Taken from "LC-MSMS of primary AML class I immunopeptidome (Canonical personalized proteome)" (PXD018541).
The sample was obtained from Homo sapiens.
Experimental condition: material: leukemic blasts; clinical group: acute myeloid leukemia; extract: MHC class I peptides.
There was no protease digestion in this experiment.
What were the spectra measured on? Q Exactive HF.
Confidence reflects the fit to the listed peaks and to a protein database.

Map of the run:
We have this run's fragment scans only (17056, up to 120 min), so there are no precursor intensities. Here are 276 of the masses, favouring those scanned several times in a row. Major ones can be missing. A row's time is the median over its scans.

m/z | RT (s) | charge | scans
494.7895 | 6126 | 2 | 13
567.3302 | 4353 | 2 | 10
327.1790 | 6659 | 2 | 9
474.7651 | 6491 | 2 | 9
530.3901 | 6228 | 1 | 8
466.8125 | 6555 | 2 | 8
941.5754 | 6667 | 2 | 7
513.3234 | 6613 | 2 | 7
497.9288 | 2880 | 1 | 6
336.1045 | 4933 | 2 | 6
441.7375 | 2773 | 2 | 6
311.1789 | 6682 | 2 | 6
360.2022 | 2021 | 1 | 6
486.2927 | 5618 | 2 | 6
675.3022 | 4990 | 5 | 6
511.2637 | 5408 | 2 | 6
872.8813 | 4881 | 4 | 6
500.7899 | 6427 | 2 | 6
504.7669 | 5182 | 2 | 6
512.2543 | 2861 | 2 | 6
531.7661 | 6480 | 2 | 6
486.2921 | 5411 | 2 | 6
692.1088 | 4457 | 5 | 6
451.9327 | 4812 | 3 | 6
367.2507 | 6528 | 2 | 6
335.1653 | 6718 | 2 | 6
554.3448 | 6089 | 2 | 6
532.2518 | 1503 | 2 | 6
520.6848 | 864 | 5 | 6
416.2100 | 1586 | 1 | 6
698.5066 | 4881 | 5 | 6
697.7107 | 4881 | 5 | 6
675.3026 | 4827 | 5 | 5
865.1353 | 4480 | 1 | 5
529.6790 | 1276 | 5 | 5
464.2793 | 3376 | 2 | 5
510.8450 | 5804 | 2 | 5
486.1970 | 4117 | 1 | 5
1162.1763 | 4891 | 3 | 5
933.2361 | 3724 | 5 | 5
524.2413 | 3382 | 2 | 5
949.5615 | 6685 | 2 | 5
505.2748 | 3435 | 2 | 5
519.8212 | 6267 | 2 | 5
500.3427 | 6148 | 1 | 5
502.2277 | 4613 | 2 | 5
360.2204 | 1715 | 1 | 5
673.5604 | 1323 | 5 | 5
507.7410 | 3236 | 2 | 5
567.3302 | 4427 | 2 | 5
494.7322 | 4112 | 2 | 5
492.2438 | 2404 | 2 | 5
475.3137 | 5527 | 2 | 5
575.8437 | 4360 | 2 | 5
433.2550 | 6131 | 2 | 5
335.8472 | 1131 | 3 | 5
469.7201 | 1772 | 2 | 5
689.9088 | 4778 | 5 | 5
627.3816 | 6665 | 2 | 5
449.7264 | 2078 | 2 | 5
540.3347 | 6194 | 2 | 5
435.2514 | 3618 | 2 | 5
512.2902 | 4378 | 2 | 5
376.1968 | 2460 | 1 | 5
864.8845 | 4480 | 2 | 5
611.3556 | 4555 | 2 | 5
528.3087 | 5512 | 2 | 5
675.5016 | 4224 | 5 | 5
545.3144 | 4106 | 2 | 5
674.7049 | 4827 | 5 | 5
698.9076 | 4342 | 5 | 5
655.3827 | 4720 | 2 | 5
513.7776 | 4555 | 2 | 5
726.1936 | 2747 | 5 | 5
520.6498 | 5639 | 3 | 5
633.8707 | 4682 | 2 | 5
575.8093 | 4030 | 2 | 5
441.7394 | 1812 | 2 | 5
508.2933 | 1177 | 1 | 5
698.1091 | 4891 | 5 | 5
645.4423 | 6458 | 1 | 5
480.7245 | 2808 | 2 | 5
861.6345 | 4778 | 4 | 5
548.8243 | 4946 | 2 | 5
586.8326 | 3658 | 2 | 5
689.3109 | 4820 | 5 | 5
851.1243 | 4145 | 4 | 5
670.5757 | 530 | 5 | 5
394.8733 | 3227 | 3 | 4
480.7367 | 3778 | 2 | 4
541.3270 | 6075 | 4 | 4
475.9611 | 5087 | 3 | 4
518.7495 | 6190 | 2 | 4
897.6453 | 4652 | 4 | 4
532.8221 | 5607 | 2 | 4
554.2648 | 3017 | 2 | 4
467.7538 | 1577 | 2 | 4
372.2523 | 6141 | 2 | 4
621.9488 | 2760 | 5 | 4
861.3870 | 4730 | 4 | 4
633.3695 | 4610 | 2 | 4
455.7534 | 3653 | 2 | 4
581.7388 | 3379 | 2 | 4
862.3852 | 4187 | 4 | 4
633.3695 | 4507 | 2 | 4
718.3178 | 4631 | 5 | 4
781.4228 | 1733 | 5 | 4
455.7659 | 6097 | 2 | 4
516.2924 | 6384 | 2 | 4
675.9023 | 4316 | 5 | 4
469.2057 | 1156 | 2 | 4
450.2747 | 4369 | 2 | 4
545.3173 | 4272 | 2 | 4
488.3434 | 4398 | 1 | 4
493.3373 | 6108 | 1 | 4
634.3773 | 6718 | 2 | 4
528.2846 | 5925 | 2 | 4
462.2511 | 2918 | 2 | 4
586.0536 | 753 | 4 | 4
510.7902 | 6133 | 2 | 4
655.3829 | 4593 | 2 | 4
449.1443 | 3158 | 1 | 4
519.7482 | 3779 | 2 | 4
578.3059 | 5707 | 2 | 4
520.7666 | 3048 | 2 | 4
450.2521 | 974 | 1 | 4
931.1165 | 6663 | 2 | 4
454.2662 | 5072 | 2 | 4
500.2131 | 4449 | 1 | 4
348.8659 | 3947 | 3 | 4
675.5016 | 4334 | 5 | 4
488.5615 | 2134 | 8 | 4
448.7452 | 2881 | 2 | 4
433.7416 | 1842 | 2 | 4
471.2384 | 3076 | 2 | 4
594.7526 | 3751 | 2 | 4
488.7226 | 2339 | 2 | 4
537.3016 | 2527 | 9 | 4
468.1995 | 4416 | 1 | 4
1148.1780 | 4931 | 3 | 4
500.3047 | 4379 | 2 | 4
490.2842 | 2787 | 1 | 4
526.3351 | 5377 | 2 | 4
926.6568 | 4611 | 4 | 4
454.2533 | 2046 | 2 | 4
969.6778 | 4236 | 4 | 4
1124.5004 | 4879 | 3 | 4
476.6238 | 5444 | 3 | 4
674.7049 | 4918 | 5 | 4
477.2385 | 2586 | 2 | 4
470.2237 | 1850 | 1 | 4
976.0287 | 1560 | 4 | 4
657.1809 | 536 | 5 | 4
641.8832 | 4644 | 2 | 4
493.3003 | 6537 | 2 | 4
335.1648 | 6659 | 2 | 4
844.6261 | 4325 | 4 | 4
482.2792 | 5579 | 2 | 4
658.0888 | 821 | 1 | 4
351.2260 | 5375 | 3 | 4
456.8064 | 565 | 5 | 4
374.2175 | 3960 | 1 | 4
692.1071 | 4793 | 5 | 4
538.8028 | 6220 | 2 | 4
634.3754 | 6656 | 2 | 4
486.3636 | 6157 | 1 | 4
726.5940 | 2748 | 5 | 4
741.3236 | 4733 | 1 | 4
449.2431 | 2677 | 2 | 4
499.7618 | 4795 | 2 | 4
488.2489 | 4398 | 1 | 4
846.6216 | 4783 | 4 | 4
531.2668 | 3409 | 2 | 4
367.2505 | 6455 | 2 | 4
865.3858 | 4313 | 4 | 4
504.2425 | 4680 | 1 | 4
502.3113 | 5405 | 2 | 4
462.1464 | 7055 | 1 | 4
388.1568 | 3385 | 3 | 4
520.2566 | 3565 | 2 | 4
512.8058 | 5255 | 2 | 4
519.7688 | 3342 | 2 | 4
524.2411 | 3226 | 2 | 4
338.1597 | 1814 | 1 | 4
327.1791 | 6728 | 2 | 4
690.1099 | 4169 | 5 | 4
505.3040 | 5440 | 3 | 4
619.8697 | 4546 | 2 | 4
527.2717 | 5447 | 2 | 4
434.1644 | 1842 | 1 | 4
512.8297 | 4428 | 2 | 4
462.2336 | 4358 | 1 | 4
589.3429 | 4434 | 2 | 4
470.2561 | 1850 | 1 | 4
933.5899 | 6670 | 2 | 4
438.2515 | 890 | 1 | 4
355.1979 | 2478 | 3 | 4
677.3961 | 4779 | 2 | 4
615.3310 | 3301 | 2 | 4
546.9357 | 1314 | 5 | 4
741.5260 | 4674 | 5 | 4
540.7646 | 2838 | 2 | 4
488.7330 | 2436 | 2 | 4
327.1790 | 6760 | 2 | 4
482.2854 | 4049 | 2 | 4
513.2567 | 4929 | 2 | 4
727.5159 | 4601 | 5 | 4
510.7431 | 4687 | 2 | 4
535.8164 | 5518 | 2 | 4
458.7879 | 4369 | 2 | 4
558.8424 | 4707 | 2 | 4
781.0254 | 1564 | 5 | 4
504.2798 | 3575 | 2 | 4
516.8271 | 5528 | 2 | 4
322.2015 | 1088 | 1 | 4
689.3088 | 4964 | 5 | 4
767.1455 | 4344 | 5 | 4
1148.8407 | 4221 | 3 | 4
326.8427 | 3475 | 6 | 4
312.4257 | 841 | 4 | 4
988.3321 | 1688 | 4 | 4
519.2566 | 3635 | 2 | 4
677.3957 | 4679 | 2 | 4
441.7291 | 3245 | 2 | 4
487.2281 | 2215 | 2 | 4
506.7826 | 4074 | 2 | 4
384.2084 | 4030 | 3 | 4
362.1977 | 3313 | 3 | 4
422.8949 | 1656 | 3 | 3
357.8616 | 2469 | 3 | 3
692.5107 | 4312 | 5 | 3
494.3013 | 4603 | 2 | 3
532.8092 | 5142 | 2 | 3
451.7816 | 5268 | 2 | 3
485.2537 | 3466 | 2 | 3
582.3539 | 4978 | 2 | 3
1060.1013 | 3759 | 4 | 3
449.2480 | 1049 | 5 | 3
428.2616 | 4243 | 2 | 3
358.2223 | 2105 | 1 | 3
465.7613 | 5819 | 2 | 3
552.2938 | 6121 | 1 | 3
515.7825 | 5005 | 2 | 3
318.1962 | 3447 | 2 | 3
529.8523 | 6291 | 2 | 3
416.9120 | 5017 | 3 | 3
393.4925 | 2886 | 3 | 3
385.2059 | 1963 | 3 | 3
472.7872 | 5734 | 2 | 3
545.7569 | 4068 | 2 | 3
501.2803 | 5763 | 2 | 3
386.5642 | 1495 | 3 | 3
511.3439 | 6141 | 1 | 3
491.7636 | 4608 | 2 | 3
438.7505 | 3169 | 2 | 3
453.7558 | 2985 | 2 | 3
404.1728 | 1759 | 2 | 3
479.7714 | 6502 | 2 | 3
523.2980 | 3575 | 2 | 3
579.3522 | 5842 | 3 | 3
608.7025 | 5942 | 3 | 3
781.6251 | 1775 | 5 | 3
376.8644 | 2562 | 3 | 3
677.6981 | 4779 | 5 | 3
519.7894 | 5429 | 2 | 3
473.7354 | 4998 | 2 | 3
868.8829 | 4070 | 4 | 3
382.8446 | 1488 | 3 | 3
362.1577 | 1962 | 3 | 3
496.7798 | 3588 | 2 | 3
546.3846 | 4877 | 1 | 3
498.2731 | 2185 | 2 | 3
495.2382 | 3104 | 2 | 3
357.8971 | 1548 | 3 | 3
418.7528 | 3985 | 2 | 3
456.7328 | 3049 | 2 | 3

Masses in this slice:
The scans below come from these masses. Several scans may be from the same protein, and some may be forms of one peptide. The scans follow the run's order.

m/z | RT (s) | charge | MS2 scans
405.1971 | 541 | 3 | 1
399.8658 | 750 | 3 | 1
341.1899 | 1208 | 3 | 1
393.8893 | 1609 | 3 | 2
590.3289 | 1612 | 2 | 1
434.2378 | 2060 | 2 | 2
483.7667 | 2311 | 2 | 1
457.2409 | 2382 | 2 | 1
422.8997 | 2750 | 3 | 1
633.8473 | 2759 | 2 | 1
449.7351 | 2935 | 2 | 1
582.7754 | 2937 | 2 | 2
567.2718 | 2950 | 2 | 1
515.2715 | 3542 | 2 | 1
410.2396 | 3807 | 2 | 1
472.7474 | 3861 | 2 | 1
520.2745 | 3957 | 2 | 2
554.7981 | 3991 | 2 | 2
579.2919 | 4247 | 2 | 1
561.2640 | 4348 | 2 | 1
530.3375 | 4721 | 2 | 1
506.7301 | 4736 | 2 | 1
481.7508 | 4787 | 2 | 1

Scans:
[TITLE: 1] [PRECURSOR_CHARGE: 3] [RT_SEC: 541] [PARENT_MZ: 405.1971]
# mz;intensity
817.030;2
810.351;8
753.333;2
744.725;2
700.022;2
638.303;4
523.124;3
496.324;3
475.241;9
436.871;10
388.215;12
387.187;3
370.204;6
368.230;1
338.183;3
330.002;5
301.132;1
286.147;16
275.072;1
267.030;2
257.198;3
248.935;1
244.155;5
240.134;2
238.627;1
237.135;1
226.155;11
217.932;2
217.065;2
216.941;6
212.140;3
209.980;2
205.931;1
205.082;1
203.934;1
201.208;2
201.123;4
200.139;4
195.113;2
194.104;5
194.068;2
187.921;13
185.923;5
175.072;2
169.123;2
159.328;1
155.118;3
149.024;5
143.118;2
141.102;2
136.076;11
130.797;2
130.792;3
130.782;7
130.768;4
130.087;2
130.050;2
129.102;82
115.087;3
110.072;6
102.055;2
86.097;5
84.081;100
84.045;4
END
Proposed peptide: KM[Oxidation]KGDYHRY, probable
Source protein: 14-3-3 protein epsilon (YWHAE, P62258)
Peak identities: K-NH3 immonium = 84.081 | Y immonium = 136.076 | y(3) = 475.241 | y(6) = 810.351 | H immonium = 110.072 | b(3)-NH3++ = 194.104 | y(4) = 638.303 | b(2)-CH4SO = 212.140 | y(2) = 338.183 | y(5) = 753.333

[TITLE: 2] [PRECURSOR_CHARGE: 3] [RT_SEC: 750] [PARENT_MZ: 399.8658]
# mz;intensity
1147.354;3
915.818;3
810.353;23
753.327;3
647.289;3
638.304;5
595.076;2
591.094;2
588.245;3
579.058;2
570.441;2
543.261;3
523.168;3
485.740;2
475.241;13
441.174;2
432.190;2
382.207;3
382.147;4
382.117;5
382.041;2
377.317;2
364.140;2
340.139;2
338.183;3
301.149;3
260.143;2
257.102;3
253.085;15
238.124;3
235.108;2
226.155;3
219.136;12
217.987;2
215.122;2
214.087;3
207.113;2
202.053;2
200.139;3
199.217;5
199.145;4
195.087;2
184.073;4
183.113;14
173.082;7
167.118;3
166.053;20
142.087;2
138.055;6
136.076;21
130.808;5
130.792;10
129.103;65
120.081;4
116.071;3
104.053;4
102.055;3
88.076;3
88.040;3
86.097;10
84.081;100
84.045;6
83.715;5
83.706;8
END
Compared with scan 1, this peptide measures about 15.99 Da lighter. Shared peaks include that scan's y(2), y(3), y(4), y(5) and y(6).
Proposed peptide: KMKGDYHRY, confident
Source protein: 14-3-3 protein epsilon (YWHAE, P62258)
Peak identities: K-NH3 immonium = 84.081 | y(6) = 810.353 | Y immonium = 136.076 | y(3) = 475.241 | y(4) = 638.304 | M immonium = 104.053 | y(2) = 338.183 | y(3)++ = 238.124 | b(5)-NH3 = 543.261 | D immonium = 88.040 | y(5) = 753.327 | b(2) = 260.143

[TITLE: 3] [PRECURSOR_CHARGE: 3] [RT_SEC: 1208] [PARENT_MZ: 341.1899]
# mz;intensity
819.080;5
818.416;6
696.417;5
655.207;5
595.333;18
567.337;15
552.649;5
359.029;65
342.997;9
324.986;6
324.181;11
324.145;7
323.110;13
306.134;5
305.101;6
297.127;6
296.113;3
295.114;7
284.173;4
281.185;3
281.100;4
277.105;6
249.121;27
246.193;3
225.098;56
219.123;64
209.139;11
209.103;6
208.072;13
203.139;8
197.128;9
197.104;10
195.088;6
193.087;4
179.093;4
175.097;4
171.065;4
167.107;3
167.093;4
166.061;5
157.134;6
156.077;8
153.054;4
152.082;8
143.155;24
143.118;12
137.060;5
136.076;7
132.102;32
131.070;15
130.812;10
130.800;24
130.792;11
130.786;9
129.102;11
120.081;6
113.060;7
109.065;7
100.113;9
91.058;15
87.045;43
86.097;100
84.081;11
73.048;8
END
Proposed peptide: SHTLRSHAL, confident
Source protein: DALR anticodon-binding domain-containing protein 3 (DALRD3, Q5D0E6)
Peak identities: L/I immonium = 86.097 | b(2) = 225.098 | y(1) = 132.102 | b(5) = 595.333 | a(5) = 567.337 | a(2) = 197.104 | y(2) = 203.139 | y(6) = 696.417

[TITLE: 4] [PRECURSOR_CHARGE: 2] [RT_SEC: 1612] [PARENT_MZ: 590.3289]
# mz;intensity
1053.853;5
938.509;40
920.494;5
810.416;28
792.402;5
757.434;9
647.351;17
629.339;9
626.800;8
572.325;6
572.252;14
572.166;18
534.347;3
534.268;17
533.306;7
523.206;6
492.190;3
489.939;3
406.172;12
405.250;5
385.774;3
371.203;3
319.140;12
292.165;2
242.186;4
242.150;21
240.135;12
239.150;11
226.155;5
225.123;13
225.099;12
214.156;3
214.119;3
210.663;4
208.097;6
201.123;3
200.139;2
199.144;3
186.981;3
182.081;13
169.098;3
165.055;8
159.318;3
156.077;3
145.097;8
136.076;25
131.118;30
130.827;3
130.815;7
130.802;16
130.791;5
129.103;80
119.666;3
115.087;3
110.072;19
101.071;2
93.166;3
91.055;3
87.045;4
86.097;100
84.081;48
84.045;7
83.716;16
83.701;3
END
Proposed peptide: IQKYIKSHY, confident
Source protein: Histone H1.0 (H1-0, P07305)
Peak identities: L/I immonium = 86.097 | K-NH3 immonium = 84.081 | y(7) = 938.509 | y(6) = 810.416 | Y immonium = 136.076 | b(2) = 242.150 | H immonium = 110.072 | y(5) = 647.351 | y(4) = 534.268 | y(1) = 182.081 | b(2)-NH3 = 225.123 | y(2) = 319.140 | y(3) = 406.172 | int SH = 225.099 | y(5)-H2O = 629.339 | Q-NH3 immonium = 84.045 | b(4) = 533.306 | int KYI = 405.250 | y(7)-H2O = 920.494 | y(6)-H2O = 792.402 | int IK = 242.186 | a(2) = 214.156 | Q immonium = 101.071 | int KY = 292.165

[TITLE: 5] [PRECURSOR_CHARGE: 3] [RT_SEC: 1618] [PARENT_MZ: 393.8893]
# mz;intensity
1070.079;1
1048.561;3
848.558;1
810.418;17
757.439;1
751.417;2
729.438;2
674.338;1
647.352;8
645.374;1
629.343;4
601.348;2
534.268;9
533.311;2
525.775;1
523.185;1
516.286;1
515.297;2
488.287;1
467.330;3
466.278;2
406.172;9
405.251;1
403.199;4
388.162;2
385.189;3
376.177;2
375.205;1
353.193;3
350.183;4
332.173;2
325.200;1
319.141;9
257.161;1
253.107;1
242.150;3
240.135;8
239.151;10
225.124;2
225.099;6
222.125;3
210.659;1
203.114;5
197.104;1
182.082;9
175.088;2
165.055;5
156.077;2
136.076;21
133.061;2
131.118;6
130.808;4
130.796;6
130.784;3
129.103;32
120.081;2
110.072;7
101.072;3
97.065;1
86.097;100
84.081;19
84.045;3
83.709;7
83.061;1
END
The same neutral mass as scan 4, in a different charge state and at about the same time. Recurring here: that scan's b(2), b(4), y(1), y(2), y(3), y(4), y(5) and y(6).
Proposed peptide: IQKYIKSHY, confident
Source protein: Histone H1.0 (H1-0, P07305)
Peak identities: L/I immonium = 86.097 | Y immonium = 136.076 | K-NH3 immonium = 84.081 | y(6) = 810.418 | y(1) = 182.082 | y(3) = 406.172 | y(4) = 534.268 | y(2) = 319.141 | y(5) = 647.352 | H immonium = 110.072 | int SH = 225.099 | y(5)-H2O = 629.343 | Q-NH3 immonium = 84.045 | y(8)-H2O = 1048.561 | b(2) = 242.150 | int KSH = 353.193 | Q immonium = 101.072 | b(2)-NH3 = 225.124 | int IKSH = 466.278 | b(4)-H2O = 515.297 | b(4) = 533.311 | y(3)-H2O = 388.162 | b(4)-NH3 = 516.286 | int SH-CO = 197.104 | int QK = 257.161 | int KYI = 405.251

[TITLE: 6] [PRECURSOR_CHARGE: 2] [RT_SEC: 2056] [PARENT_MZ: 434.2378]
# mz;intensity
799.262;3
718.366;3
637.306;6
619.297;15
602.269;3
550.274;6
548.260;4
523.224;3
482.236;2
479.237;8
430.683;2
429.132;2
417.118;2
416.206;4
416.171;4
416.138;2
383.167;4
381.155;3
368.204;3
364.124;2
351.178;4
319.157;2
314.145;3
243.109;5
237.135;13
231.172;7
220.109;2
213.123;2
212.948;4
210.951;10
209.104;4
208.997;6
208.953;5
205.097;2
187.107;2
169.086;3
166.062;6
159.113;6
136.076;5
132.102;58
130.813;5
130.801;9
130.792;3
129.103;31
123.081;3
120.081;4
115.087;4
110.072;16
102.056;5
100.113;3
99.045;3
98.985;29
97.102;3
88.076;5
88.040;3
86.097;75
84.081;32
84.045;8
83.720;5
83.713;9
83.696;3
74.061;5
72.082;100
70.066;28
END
Proposed peptide: VHNQASVL, confident
Source protein: Homeodomain-interacting protein kinase 1 (HIPK1, Q86Z02)
Peak identities: V immonium = 72.082 | L/I immonium = 86.097 | y(1) = 132.102 | H immonium = 110.072 | b(6)-H2O = 619.297 | b(2) = 237.135 | Q-NH3 immonium = 84.045 | b(4) = 479.237 | y(2) = 231.172 | b(5) = 550.274 | b(6) = 637.306 | int SV-CO = 159.113 | int NQ = 243.109 | b(3) = 351.178 | b(7)-H2O = 718.366 | int NQA = 314.145 | int SV = 187.107 | b(6)++ = 319.157

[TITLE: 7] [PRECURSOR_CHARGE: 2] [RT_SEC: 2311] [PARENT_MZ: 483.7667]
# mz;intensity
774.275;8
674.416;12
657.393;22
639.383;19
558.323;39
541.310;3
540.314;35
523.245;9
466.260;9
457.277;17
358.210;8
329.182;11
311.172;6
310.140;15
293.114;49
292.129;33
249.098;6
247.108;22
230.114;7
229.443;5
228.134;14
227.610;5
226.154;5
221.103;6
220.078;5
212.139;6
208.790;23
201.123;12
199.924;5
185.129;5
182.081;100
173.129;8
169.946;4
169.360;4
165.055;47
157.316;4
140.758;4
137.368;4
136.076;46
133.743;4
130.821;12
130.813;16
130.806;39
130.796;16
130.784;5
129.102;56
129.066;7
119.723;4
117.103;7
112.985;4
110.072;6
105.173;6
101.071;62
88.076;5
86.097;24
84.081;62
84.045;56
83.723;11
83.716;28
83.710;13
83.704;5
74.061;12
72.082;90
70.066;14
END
Proposed peptide: KTQVTVQY, confident
Source protein: S-adenosylmethionine synthase isoform type-2 (MAT2A, P31153) (or a close relative)
Peak identities: y(1) = 182.081 | V immonium = 72.082 | Q immonium = 101.071 | K-NH3 immonium = 84.081 | Q-NH3 immonium = 84.045 | y(2)-NH3 = 293.114 | Y immonium = 136.076 | b(5) = 558.323 | b(5)-H2O = 540.314 | y(2)-H2O = 292.129 | b(6) = 657.393 | b(6)-H2O = 639.383 | b(4) = 457.277 | y(2) = 310.140 | T immonium = 74.061 | int TQV = 329.182 | b(3) = 358.210 | b(2)-H2O = 212.139 | int TQV-H2O = 311.172

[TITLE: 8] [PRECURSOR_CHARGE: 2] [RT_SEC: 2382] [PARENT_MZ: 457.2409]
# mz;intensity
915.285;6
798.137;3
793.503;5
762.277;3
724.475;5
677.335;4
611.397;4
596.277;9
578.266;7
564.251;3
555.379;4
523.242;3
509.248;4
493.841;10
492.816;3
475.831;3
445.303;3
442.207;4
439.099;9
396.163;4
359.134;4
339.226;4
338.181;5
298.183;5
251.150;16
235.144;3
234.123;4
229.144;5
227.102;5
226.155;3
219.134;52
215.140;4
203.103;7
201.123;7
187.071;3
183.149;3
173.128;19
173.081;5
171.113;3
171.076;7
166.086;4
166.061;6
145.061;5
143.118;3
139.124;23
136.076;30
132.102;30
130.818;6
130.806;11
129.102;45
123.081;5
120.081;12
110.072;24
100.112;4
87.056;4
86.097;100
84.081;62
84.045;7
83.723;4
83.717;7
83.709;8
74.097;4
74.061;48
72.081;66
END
Proposed peptide: IHSGNSVSL, confident
Source protein: B-cell receptor CD22 (CD22, P20273)
Peak identities: L/I immonium = 86.097 | V immonium = 72.081 | y(2) = 219.134 | y(1) = 132.102 | H immonium = 110.072 | b(2) = 251.150 | b(6) = 596.277 | b(6)-H2O = 578.266 | y(2)-H2O = 201.123 | b(3) = 338.181 | int SG = 145.061 | int HSGN = 396.163 | b(5) = 509.248 | N immonium = 87.056 | b(7)-H2O = 677.335

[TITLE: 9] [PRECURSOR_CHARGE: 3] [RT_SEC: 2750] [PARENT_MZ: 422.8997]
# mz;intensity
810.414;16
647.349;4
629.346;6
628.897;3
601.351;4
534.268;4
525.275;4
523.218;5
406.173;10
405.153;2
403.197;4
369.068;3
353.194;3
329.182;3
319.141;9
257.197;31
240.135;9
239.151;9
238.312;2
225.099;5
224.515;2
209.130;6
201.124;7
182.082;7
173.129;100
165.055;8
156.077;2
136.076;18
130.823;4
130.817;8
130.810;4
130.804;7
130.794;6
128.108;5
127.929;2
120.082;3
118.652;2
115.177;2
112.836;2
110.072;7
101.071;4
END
Relative to scan 5, this peptide measures about 87.03 Da heavier. Shared peaks include scan 5's y(1), y(2), y(3), y(4), y(5) and y(6). Shifted by that mass: scan 5's b(2) to 329.182 (b(3) here).
Proposed peptide: SIQKYIKSHY, confident
Source protein: Histone H1.0 (H1-0, P07305)
Peak identities: a(2) = 173.129 | Y immonium = 136.076 | y(6) = 810.414 | y(3) = 406.173 | y(2) = 319.141 | y(1) = 182.082 | b(2) = 201.124 | H immonium = 110.072 | y(5)-H2O = 629.346 | int SH = 225.099 | y(4) = 534.268 | Q immonium = 101.071 | y(8)-NH3++ = 525.275 | y(5) = 647.349 | int KSH = 353.194 | b(3) = 329.182

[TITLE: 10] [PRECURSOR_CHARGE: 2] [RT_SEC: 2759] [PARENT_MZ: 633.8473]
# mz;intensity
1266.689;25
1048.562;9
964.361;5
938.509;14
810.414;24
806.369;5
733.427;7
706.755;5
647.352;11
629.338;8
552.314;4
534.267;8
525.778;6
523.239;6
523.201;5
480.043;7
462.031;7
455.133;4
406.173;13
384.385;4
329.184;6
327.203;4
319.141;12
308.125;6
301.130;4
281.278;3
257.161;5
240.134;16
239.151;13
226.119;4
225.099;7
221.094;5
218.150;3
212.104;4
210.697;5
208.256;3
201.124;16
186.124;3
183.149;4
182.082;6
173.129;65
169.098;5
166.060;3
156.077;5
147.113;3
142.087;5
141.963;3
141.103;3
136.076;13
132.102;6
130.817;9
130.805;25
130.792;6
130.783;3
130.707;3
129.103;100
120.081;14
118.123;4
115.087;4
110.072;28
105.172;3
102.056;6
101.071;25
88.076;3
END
Same neutral mass as scan 9, at another charge and at about the same time. Shared peaks include scan 9's b(2), b(3), y(1), y(2), y(3), y(4), y(5) and y(6).
Proposed peptide: SIQKYIKSHY, confident
Source protein: Histone H1.0 (H1-0, P07305)
Peak identities: a(2) = 173.129 | H immonium = 110.072 | prec = 1266.689 | Q immonium = 101.071 | y(6) = 810.414 | b(2) = 201.124 | y(7) = 938.509 | Y immonium = 136.076 | y(3) = 406.173 | y(2) = 319.141 | y(5) = 647.352 | y(8)-H2O = 1048.562 | y(5)-H2O = 629.338 | y(4) = 534.267 | b(6) = 733.427 | y(1) = 182.082 | b(3) = 329.184 | y(2)-H2O = 301.130

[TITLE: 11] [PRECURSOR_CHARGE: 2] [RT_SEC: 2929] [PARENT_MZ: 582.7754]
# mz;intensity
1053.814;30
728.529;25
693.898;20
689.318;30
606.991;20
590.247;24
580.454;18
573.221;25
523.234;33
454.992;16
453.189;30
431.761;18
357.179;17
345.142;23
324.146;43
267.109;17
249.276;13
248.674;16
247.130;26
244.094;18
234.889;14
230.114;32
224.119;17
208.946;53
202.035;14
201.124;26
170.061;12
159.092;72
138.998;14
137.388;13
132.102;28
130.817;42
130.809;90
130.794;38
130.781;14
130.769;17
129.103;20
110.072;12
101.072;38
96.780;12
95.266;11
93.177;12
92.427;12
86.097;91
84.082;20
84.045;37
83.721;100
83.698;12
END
Proposed peptide: WHEHVTQDL, confident
Source protein: CREB-binding protein (CREBBP, Q92793)
Peak identities: L/I immonium = 86.097 | W immonium = 159.092 | b(2) = 324.146 | Q immonium = 101.072 | E-H2O immonium = 84.045 | b(3) = 453.189 | b(5) = 689.318 | y(1) = 132.102 | y(2) = 247.130 | b(4) = 590.247 | int TQD = 345.142 | y(3)-H2O = 357.179 | H immonium = 110.072

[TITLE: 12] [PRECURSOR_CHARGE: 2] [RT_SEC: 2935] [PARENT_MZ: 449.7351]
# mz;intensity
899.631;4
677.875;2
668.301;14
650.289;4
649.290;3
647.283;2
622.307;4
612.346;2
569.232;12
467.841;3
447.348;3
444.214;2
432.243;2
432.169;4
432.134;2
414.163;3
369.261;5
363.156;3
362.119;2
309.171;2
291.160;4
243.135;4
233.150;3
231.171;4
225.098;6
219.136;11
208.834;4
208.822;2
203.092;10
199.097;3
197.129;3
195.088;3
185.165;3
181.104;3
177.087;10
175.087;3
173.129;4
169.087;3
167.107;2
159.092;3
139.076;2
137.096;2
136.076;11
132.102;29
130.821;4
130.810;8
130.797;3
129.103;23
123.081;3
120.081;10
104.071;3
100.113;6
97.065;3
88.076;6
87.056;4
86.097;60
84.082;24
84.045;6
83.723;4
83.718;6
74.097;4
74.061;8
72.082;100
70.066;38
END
Proposed peptide: SHGTADVVL, probable
Source protein: Transmembrane protein 94 (TMEM94, Q12767)
Peak identities: V immonium = 72.082 | L/I immonium = 86.097 | y(1) = 132.102 | b(7) = 668.301 | b(6) = 569.232 | T immonium = 74.061 | b(2) = 225.098 | y(2) = 231.171 | b(7)-H2O = 650.289 | int HG = 195.088

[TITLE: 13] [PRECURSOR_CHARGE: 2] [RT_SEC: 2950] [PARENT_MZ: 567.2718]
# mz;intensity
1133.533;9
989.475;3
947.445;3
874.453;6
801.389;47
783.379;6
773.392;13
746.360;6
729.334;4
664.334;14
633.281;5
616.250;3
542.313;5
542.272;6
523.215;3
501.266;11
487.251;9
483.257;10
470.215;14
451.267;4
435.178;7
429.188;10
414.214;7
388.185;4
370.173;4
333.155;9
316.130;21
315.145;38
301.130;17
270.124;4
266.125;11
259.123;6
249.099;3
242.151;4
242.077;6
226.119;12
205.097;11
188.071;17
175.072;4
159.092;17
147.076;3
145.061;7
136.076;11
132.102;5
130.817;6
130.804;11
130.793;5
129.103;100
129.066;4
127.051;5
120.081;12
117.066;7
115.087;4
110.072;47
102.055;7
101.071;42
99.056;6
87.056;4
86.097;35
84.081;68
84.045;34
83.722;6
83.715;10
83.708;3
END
Proposed peptide: GSDKLYHQW, confident
Source protein: DENN domain-containing protein 1A (DENND1A, Q8TEH3)
Peak identities: K-NH3 immonium = 84.081 | b(7) = 801.389 | H immonium = 110.072 | Q immonium = 101.071 | y(2)-H2O = 315.145 | L/I immonium = 86.097 | Q-NH3 immonium = 84.045 | y(2)-NH3 = 316.130 | W immonium = 159.092 | y(3) = 470.215 | b(6) = 664.334 | a(7) = 773.392 | b(5) = 501.266 | y(1) = 205.097 | Y immonium = 136.076 | b(5)-H2O = 483.257 | int YHQ = 429.188 | prec = 1133.533 | y(2) = 333.155 | a(2) = 117.066 | b(2) = 145.061 | int LYH = 414.214 | y(5) = 746.360 | y(6) = 874.453 | int LYHQ = 542.272 | b(3)-H2O = 242.077 | b(7)-H2O = 783.379 | y(4) = 633.281 | int KLYH = 542.313 | b(2)-H2O = 127.051 | b(4)-H2O = 370.173 | y(5)-NH3 = 729.334 | b(4) = 388.185 | y(7) = 989.475 | y(4)-NH3 = 616.250

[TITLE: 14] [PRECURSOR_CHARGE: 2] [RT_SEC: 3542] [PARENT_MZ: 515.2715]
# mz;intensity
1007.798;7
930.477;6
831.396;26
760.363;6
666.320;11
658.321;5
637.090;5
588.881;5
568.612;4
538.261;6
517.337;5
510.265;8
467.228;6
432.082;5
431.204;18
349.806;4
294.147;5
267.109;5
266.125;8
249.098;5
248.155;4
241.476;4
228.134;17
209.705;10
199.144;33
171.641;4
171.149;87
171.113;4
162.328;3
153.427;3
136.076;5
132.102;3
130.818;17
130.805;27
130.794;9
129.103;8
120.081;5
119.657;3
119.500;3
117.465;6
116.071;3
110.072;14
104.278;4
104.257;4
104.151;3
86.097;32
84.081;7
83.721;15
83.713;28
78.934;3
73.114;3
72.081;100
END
Proposed peptide: VVASLEHQF, confident
Source protein: Inositol 1,4,5-trisphosphate-gated calcium channel ITPR2 (ITPR2, Q14571)
Peak identities: V immonium = 72.081 | a(2) = 171.149 | b(2) = 199.144 | L/I immonium = 86.097 | y(7) = 831.396 | y(3) = 431.204 | H immonium = 110.072 | int HQ = 266.125 | y(8) = 930.477 | y(6) = 760.363 | int SLEH = 467.228 | int EH = 267.109 | y(2) = 294.147 | int EH-H2O = 249.098 | F immonium = 120.081 | int VA = 171.113

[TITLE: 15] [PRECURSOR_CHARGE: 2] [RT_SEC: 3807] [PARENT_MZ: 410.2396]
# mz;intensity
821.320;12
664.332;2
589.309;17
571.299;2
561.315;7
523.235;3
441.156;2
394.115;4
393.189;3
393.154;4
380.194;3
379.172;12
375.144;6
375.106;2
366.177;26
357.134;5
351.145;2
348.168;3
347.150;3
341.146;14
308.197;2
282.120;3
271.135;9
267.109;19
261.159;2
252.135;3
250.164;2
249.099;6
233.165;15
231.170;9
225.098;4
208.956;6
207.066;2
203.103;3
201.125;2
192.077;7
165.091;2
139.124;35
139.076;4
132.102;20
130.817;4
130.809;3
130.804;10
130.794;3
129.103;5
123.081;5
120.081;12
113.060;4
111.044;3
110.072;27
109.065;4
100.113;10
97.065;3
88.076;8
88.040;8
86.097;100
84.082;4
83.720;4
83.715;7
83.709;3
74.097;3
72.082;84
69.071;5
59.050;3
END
Proposed peptide: HSGPPIVI, likely
Source protein: Uncharacterized protein C15orf39 (C15orf39, Q6ZRI6), if the peptide is right
Peak identities: L/I immonium = 86.097 | V immonium = 72.082 | H immonium = 110.072 | y(1) = 132.102 | b(6) = 589.309 | b(4) = 379.172 | y(2) = 231.170 | a(6) = 561.315 | b(2) = 225.098 | b(3) = 282.120 | int GPP = 252.135 | b(6)-H2O = 571.299 | int PPI = 308.197

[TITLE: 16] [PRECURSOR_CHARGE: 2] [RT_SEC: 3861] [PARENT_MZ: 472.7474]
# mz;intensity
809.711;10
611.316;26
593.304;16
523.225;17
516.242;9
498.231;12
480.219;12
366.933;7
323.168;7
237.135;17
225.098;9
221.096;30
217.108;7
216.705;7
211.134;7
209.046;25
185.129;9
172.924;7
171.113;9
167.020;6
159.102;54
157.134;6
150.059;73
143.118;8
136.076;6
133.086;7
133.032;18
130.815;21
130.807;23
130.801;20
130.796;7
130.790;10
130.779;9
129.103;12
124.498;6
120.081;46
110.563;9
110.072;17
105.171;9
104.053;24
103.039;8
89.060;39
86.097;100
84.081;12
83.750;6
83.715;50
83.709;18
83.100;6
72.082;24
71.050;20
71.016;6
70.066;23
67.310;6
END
Proposed peptide: VHSSSILAM, confident
Source protein: Phosphatidylinositol 4,5-bisphosphate 3-kinase catalytic subunit delta isoform (PIK3CD, O00329)
Peak identities: L/I immonium = 86.097 | y(1) = 150.059 | y(2) = 221.096 | b(6) = 611.316 | M immonium = 104.053 | V immonium = 72.082 | H immonium = 110.072 | b(2) = 237.135 | b(6)-H2O = 593.304 | b(5) = 498.231 | b(5)-H2O = 480.219

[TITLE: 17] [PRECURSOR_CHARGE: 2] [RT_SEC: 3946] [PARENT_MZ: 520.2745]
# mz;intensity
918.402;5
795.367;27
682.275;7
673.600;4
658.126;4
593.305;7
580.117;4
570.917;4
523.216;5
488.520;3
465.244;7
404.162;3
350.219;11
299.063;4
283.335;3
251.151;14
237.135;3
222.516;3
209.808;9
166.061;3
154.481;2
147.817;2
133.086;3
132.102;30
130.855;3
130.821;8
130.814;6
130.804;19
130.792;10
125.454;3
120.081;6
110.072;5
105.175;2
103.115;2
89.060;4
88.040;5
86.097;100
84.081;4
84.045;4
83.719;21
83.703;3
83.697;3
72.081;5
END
Proposed peptide: IHVDQSDLL, confident
Source protein: Rab5 GDP/GTP exchange factor (RABGEF1, Q9UJ41)
Peak identities: L/I immonium = 86.097 | y(1) = 132.102 | b(7) = 795.367 | b(2) = 251.151 | b(3) = 350.219 | b(5) = 593.305 | b(4) = 465.244 | D immonium = 88.040 | V immonium = 72.081 | H immonium = 110.072 | Q-NH3 immonium = 84.045 | int HV = 237.135

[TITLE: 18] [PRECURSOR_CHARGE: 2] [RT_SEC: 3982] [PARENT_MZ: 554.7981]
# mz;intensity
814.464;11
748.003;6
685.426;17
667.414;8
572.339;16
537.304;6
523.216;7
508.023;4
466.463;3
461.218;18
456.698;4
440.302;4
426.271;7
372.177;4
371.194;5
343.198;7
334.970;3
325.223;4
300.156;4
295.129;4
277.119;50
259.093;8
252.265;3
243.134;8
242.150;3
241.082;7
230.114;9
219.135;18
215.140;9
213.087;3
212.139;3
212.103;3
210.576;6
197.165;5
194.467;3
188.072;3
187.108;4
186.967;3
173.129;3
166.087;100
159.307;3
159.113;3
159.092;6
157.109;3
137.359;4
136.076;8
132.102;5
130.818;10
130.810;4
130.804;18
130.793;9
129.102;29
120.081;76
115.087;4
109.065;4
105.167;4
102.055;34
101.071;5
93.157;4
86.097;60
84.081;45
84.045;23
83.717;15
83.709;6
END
Proposed peptide: KTITQIEEF, confident
Source protein: Polycomb protein SUZ12 (SUZ12, Q15022)
Peak identities: y(1) = 166.087 | F immonium = 120.081 | L/I immonium = 86.097 | y(2)-H2O = 277.119 | K-NH3 immonium = 84.081 | E immonium = 102.055 | E-H2O immonium = 84.045 | b(6) = 685.426 | b(5) = 572.339 | b(7) = 814.464 | int TI = 215.140 | int TQ = 230.114 | int EE = 259.093 | b(6)-H2O = 667.414 | int IE = 243.134 | int ITQ = 343.198 | b(4)-H2O = 426.271 | int EE-H2O = 241.082 | int QIE = 371.194 | Q immonium = 101.071 | y(2) = 295.129 | int IEE = 372.177 | b(3)-H2O = 325.223 | b(2)-H2O = 212.139 | int TQ-H2O = 212.103 | int QI = 242.150

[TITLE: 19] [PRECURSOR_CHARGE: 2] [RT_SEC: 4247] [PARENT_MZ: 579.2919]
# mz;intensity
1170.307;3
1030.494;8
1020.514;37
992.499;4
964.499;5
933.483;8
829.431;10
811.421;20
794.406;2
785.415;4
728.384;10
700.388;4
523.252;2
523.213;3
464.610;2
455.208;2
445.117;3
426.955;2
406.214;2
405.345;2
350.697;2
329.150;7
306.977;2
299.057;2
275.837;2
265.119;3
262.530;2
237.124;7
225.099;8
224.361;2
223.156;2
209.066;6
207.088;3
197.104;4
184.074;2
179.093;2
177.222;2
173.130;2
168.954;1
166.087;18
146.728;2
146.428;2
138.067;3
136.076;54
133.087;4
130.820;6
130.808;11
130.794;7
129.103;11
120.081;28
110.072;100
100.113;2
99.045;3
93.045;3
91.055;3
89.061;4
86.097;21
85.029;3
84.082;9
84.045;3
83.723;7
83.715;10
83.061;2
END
Proposed peptide: HSTRFVTYF, confident
Source protein: Apoptosis inhibitor 5 (API5, Q9BZZ5)
Peak identities: H immonium = 110.072 | Y immonium = 136.076 | y(8) = 1020.514 | F immonium = 120.081 | b(7)-H2O = 811.421 | y(1) = 166.087 | b(7) = 829.431 | b(6) = 728.384 | y(7) = 933.483 | b(2) = 225.099 | y(2) = 329.150 | int TY-CO = 237.124 | a(8) = 964.499 | a(6) = 700.388 | a(2) = 197.104 | b(8) = 992.499 | b(2)-H2O = 207.088 | int TY = 265.119 | b(7)-H2O++ = 406.214

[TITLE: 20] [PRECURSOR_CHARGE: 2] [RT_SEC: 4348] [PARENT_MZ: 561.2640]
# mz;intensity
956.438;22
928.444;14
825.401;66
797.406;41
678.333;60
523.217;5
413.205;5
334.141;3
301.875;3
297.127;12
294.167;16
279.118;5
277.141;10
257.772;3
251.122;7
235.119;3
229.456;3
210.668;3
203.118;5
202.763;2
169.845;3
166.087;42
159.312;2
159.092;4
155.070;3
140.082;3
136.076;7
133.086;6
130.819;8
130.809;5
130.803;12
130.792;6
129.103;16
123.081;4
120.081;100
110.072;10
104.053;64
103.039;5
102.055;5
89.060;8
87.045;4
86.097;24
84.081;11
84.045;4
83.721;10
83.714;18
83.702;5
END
Proposed peptide: HRPTGEFMF, confident
Source protein: HLA class II histocompatibility antigen, DP alpha 1 chain (HLA-DPA1, P20036)
Peak identities: F immonium = 120.081 | b(7) = 825.401 | M immonium = 104.053 | b(6) = 678.333 | y(1) = 166.087 | a(7) = 797.406 | b(8) = 956.438 | b(2) = 294.167 | a(8) = 928.444 | y(2) = 297.127 | H immonium = 110.072 | b(2)-NH3 = 277.141 | E immonium = 102.055 | b(7)++ = 413.205 | y(2)-H2O = 279.118 | E-H2O immonium = 84.045 | int GEF = 334.141

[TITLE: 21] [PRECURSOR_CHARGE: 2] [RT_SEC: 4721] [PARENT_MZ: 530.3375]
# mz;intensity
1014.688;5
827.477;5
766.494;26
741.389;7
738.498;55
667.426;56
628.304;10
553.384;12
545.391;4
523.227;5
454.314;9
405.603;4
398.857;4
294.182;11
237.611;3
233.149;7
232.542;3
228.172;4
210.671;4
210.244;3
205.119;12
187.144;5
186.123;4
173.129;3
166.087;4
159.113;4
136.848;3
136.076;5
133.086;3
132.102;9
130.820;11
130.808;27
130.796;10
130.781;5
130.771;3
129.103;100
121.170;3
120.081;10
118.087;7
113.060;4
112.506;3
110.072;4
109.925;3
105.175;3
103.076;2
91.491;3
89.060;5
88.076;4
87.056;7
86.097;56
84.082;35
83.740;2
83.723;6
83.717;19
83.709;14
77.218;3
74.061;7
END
Proposed peptide: RALLVNVKF, confident
Source protein: Phosphatidylinositol 4,5-bisphosphate 3-kinase catalytic subunit delta isoform (PIK3CD, O00329)
Peak identities: b(6) = 667.426 | L/I immonium = 86.097 | a(7) = 738.498 | K-NH3 immonium = 84.082 | b(7) = 766.494 | b(5) = 553.384 | y(2) = 294.182 | F immonium = 120.081 | b(4) = 454.314 | N immonium = 87.056 | y(1) = 166.087

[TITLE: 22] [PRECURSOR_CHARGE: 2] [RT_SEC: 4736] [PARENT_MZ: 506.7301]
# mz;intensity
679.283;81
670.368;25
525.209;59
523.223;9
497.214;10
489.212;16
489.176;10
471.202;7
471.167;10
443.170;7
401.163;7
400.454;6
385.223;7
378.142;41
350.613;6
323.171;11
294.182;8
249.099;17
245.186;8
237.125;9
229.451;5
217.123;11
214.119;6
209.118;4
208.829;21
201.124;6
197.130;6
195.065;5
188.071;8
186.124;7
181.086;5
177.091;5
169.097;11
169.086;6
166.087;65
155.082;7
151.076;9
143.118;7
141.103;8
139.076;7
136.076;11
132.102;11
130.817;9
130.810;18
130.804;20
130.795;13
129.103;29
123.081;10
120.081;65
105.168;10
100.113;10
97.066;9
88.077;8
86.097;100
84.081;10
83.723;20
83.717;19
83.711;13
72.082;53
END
Proposed peptide: [Gln->pyro-Glu]-QHEFPGPAF, confident
Source protein: E3 ubiquitin-protein ligase RNF216 (RNF216, Q9NWF9)
Peak identities: b(6) = 679.283 | F immonium = 120.081 | y(1) = 166.087 | b(4) = 525.209 | b(3) = 378.142 | b(2) = 249.099 | int PGPA = 323.171 | a(4) = 497.214 | y(2) = 237.125

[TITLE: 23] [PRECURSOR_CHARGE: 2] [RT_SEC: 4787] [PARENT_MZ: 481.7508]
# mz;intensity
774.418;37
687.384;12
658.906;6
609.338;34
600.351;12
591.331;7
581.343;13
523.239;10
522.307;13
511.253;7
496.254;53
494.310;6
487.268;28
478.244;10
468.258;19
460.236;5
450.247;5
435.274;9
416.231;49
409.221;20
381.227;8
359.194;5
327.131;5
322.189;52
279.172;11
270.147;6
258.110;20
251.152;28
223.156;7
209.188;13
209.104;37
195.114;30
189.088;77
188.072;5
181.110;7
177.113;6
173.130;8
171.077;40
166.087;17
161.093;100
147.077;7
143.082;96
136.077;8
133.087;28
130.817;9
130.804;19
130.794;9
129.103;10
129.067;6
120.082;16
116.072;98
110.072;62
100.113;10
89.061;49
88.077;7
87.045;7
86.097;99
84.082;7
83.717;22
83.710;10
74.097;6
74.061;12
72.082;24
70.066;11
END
Proposed peptide: STSSIAHLF, confident
Source protein: Homeodomain-interacting protein kinase 1 (HIPK1, Q86Z02)
Peak identities: a(2) = 161.093 | L/I immonium = 86.097 | b(2) = 189.088 | H immonium = 110.072 | int IAH = 322.189 | y(3) = 416.231 | b(2)-H2O = 171.077 | y(7) = 774.418 | y(4) = 487.268 | int SIAH = 409.221 | b(3)-H2O = 258.110 | y(1) = 166.087 | F immonium = 120.082 | y(6) = 687.384 | y(5) = 600.351 | T immonium = 74.061 | y(2) = 279.172 | int IAHL = 435.274 | int SSIA = 359.194

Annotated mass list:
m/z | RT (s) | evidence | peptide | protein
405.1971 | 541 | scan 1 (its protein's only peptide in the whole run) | KM[Oxidation]KGDYHRY | YWHAE (rests on one peptide)
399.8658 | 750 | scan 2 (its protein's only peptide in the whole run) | KMKGDYHRY | YWHAE (rests on one peptide)
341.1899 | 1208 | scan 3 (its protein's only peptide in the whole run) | SHTLRSHAL | DALRD3 (rests on one peptide)
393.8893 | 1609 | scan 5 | IQKYIKSHY | H1-0
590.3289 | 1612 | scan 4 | IQKYIKSHY | H1-0
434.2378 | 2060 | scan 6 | VHNQASVL | HIPK1
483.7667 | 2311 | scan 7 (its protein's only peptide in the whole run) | KTQVTVQY | MAT2A (or a close relative) (rests on one peptide)
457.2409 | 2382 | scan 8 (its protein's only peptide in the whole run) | IHSGNSVSL | CD22 (rests on one peptide)
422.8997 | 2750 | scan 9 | SIQKYIKSHY | H1-0
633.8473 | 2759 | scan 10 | SIQKYIKSHY | H1-0
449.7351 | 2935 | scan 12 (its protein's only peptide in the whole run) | SHGTADVVL | TMEM94 (rests on one peptide)
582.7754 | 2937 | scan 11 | WHEHVTQDL | CREBBP
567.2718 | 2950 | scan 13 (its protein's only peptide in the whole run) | GSDKLYHQW | DENND1A (rests on one peptide)
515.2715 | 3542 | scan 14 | VVASLEHQF | ITPR2
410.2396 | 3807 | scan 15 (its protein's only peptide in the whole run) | HSGPPIVI (uncertain) | C15orf39, if the peptide is right (rests on one peptide)
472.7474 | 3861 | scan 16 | VHSSSILAM | PIK3CD
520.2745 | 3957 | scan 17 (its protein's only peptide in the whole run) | IHVDQSDLL | RABGEF1 (rests on one peptide)
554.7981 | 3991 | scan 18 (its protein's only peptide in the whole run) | KTITQIEEF | SUZ12 (rests on one peptide)
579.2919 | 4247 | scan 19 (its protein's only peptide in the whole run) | HSTRFVTYF | API5 (rests on one peptide)
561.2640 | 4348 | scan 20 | HRPTGEFMF | HLA-DPA1
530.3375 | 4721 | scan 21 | RALLVNVKF | PIK3CD
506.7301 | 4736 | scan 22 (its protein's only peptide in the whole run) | [Gln->pyro-Glu]-QHEFPGPAF | RNF216 (rests on one peptide)
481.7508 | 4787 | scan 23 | STSSIAHLF | HIPK1

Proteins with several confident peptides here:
- Scans 4, 5, 9 and 10: 2 peptides of Histone H1.0 (H1-0, P07305). These scans cover residues 49-58 of its 194 residues.
- Scans 6 and 23: 2 peptides of Homeodomain-interacting protein kinase 1 (HIPK1, Q86Z02). These scans cover residues 582-589 and 1125-1133 of its 1210 residues.
- Scans 16 and 21: 2 peptides of Phosphatidylinositol 4,5-bisphosphate 3-kinase catalytic subunit delta isoform (PIK3CD, O00329). These scans cover residues 188-196 and 277-285 of its 1044 residues.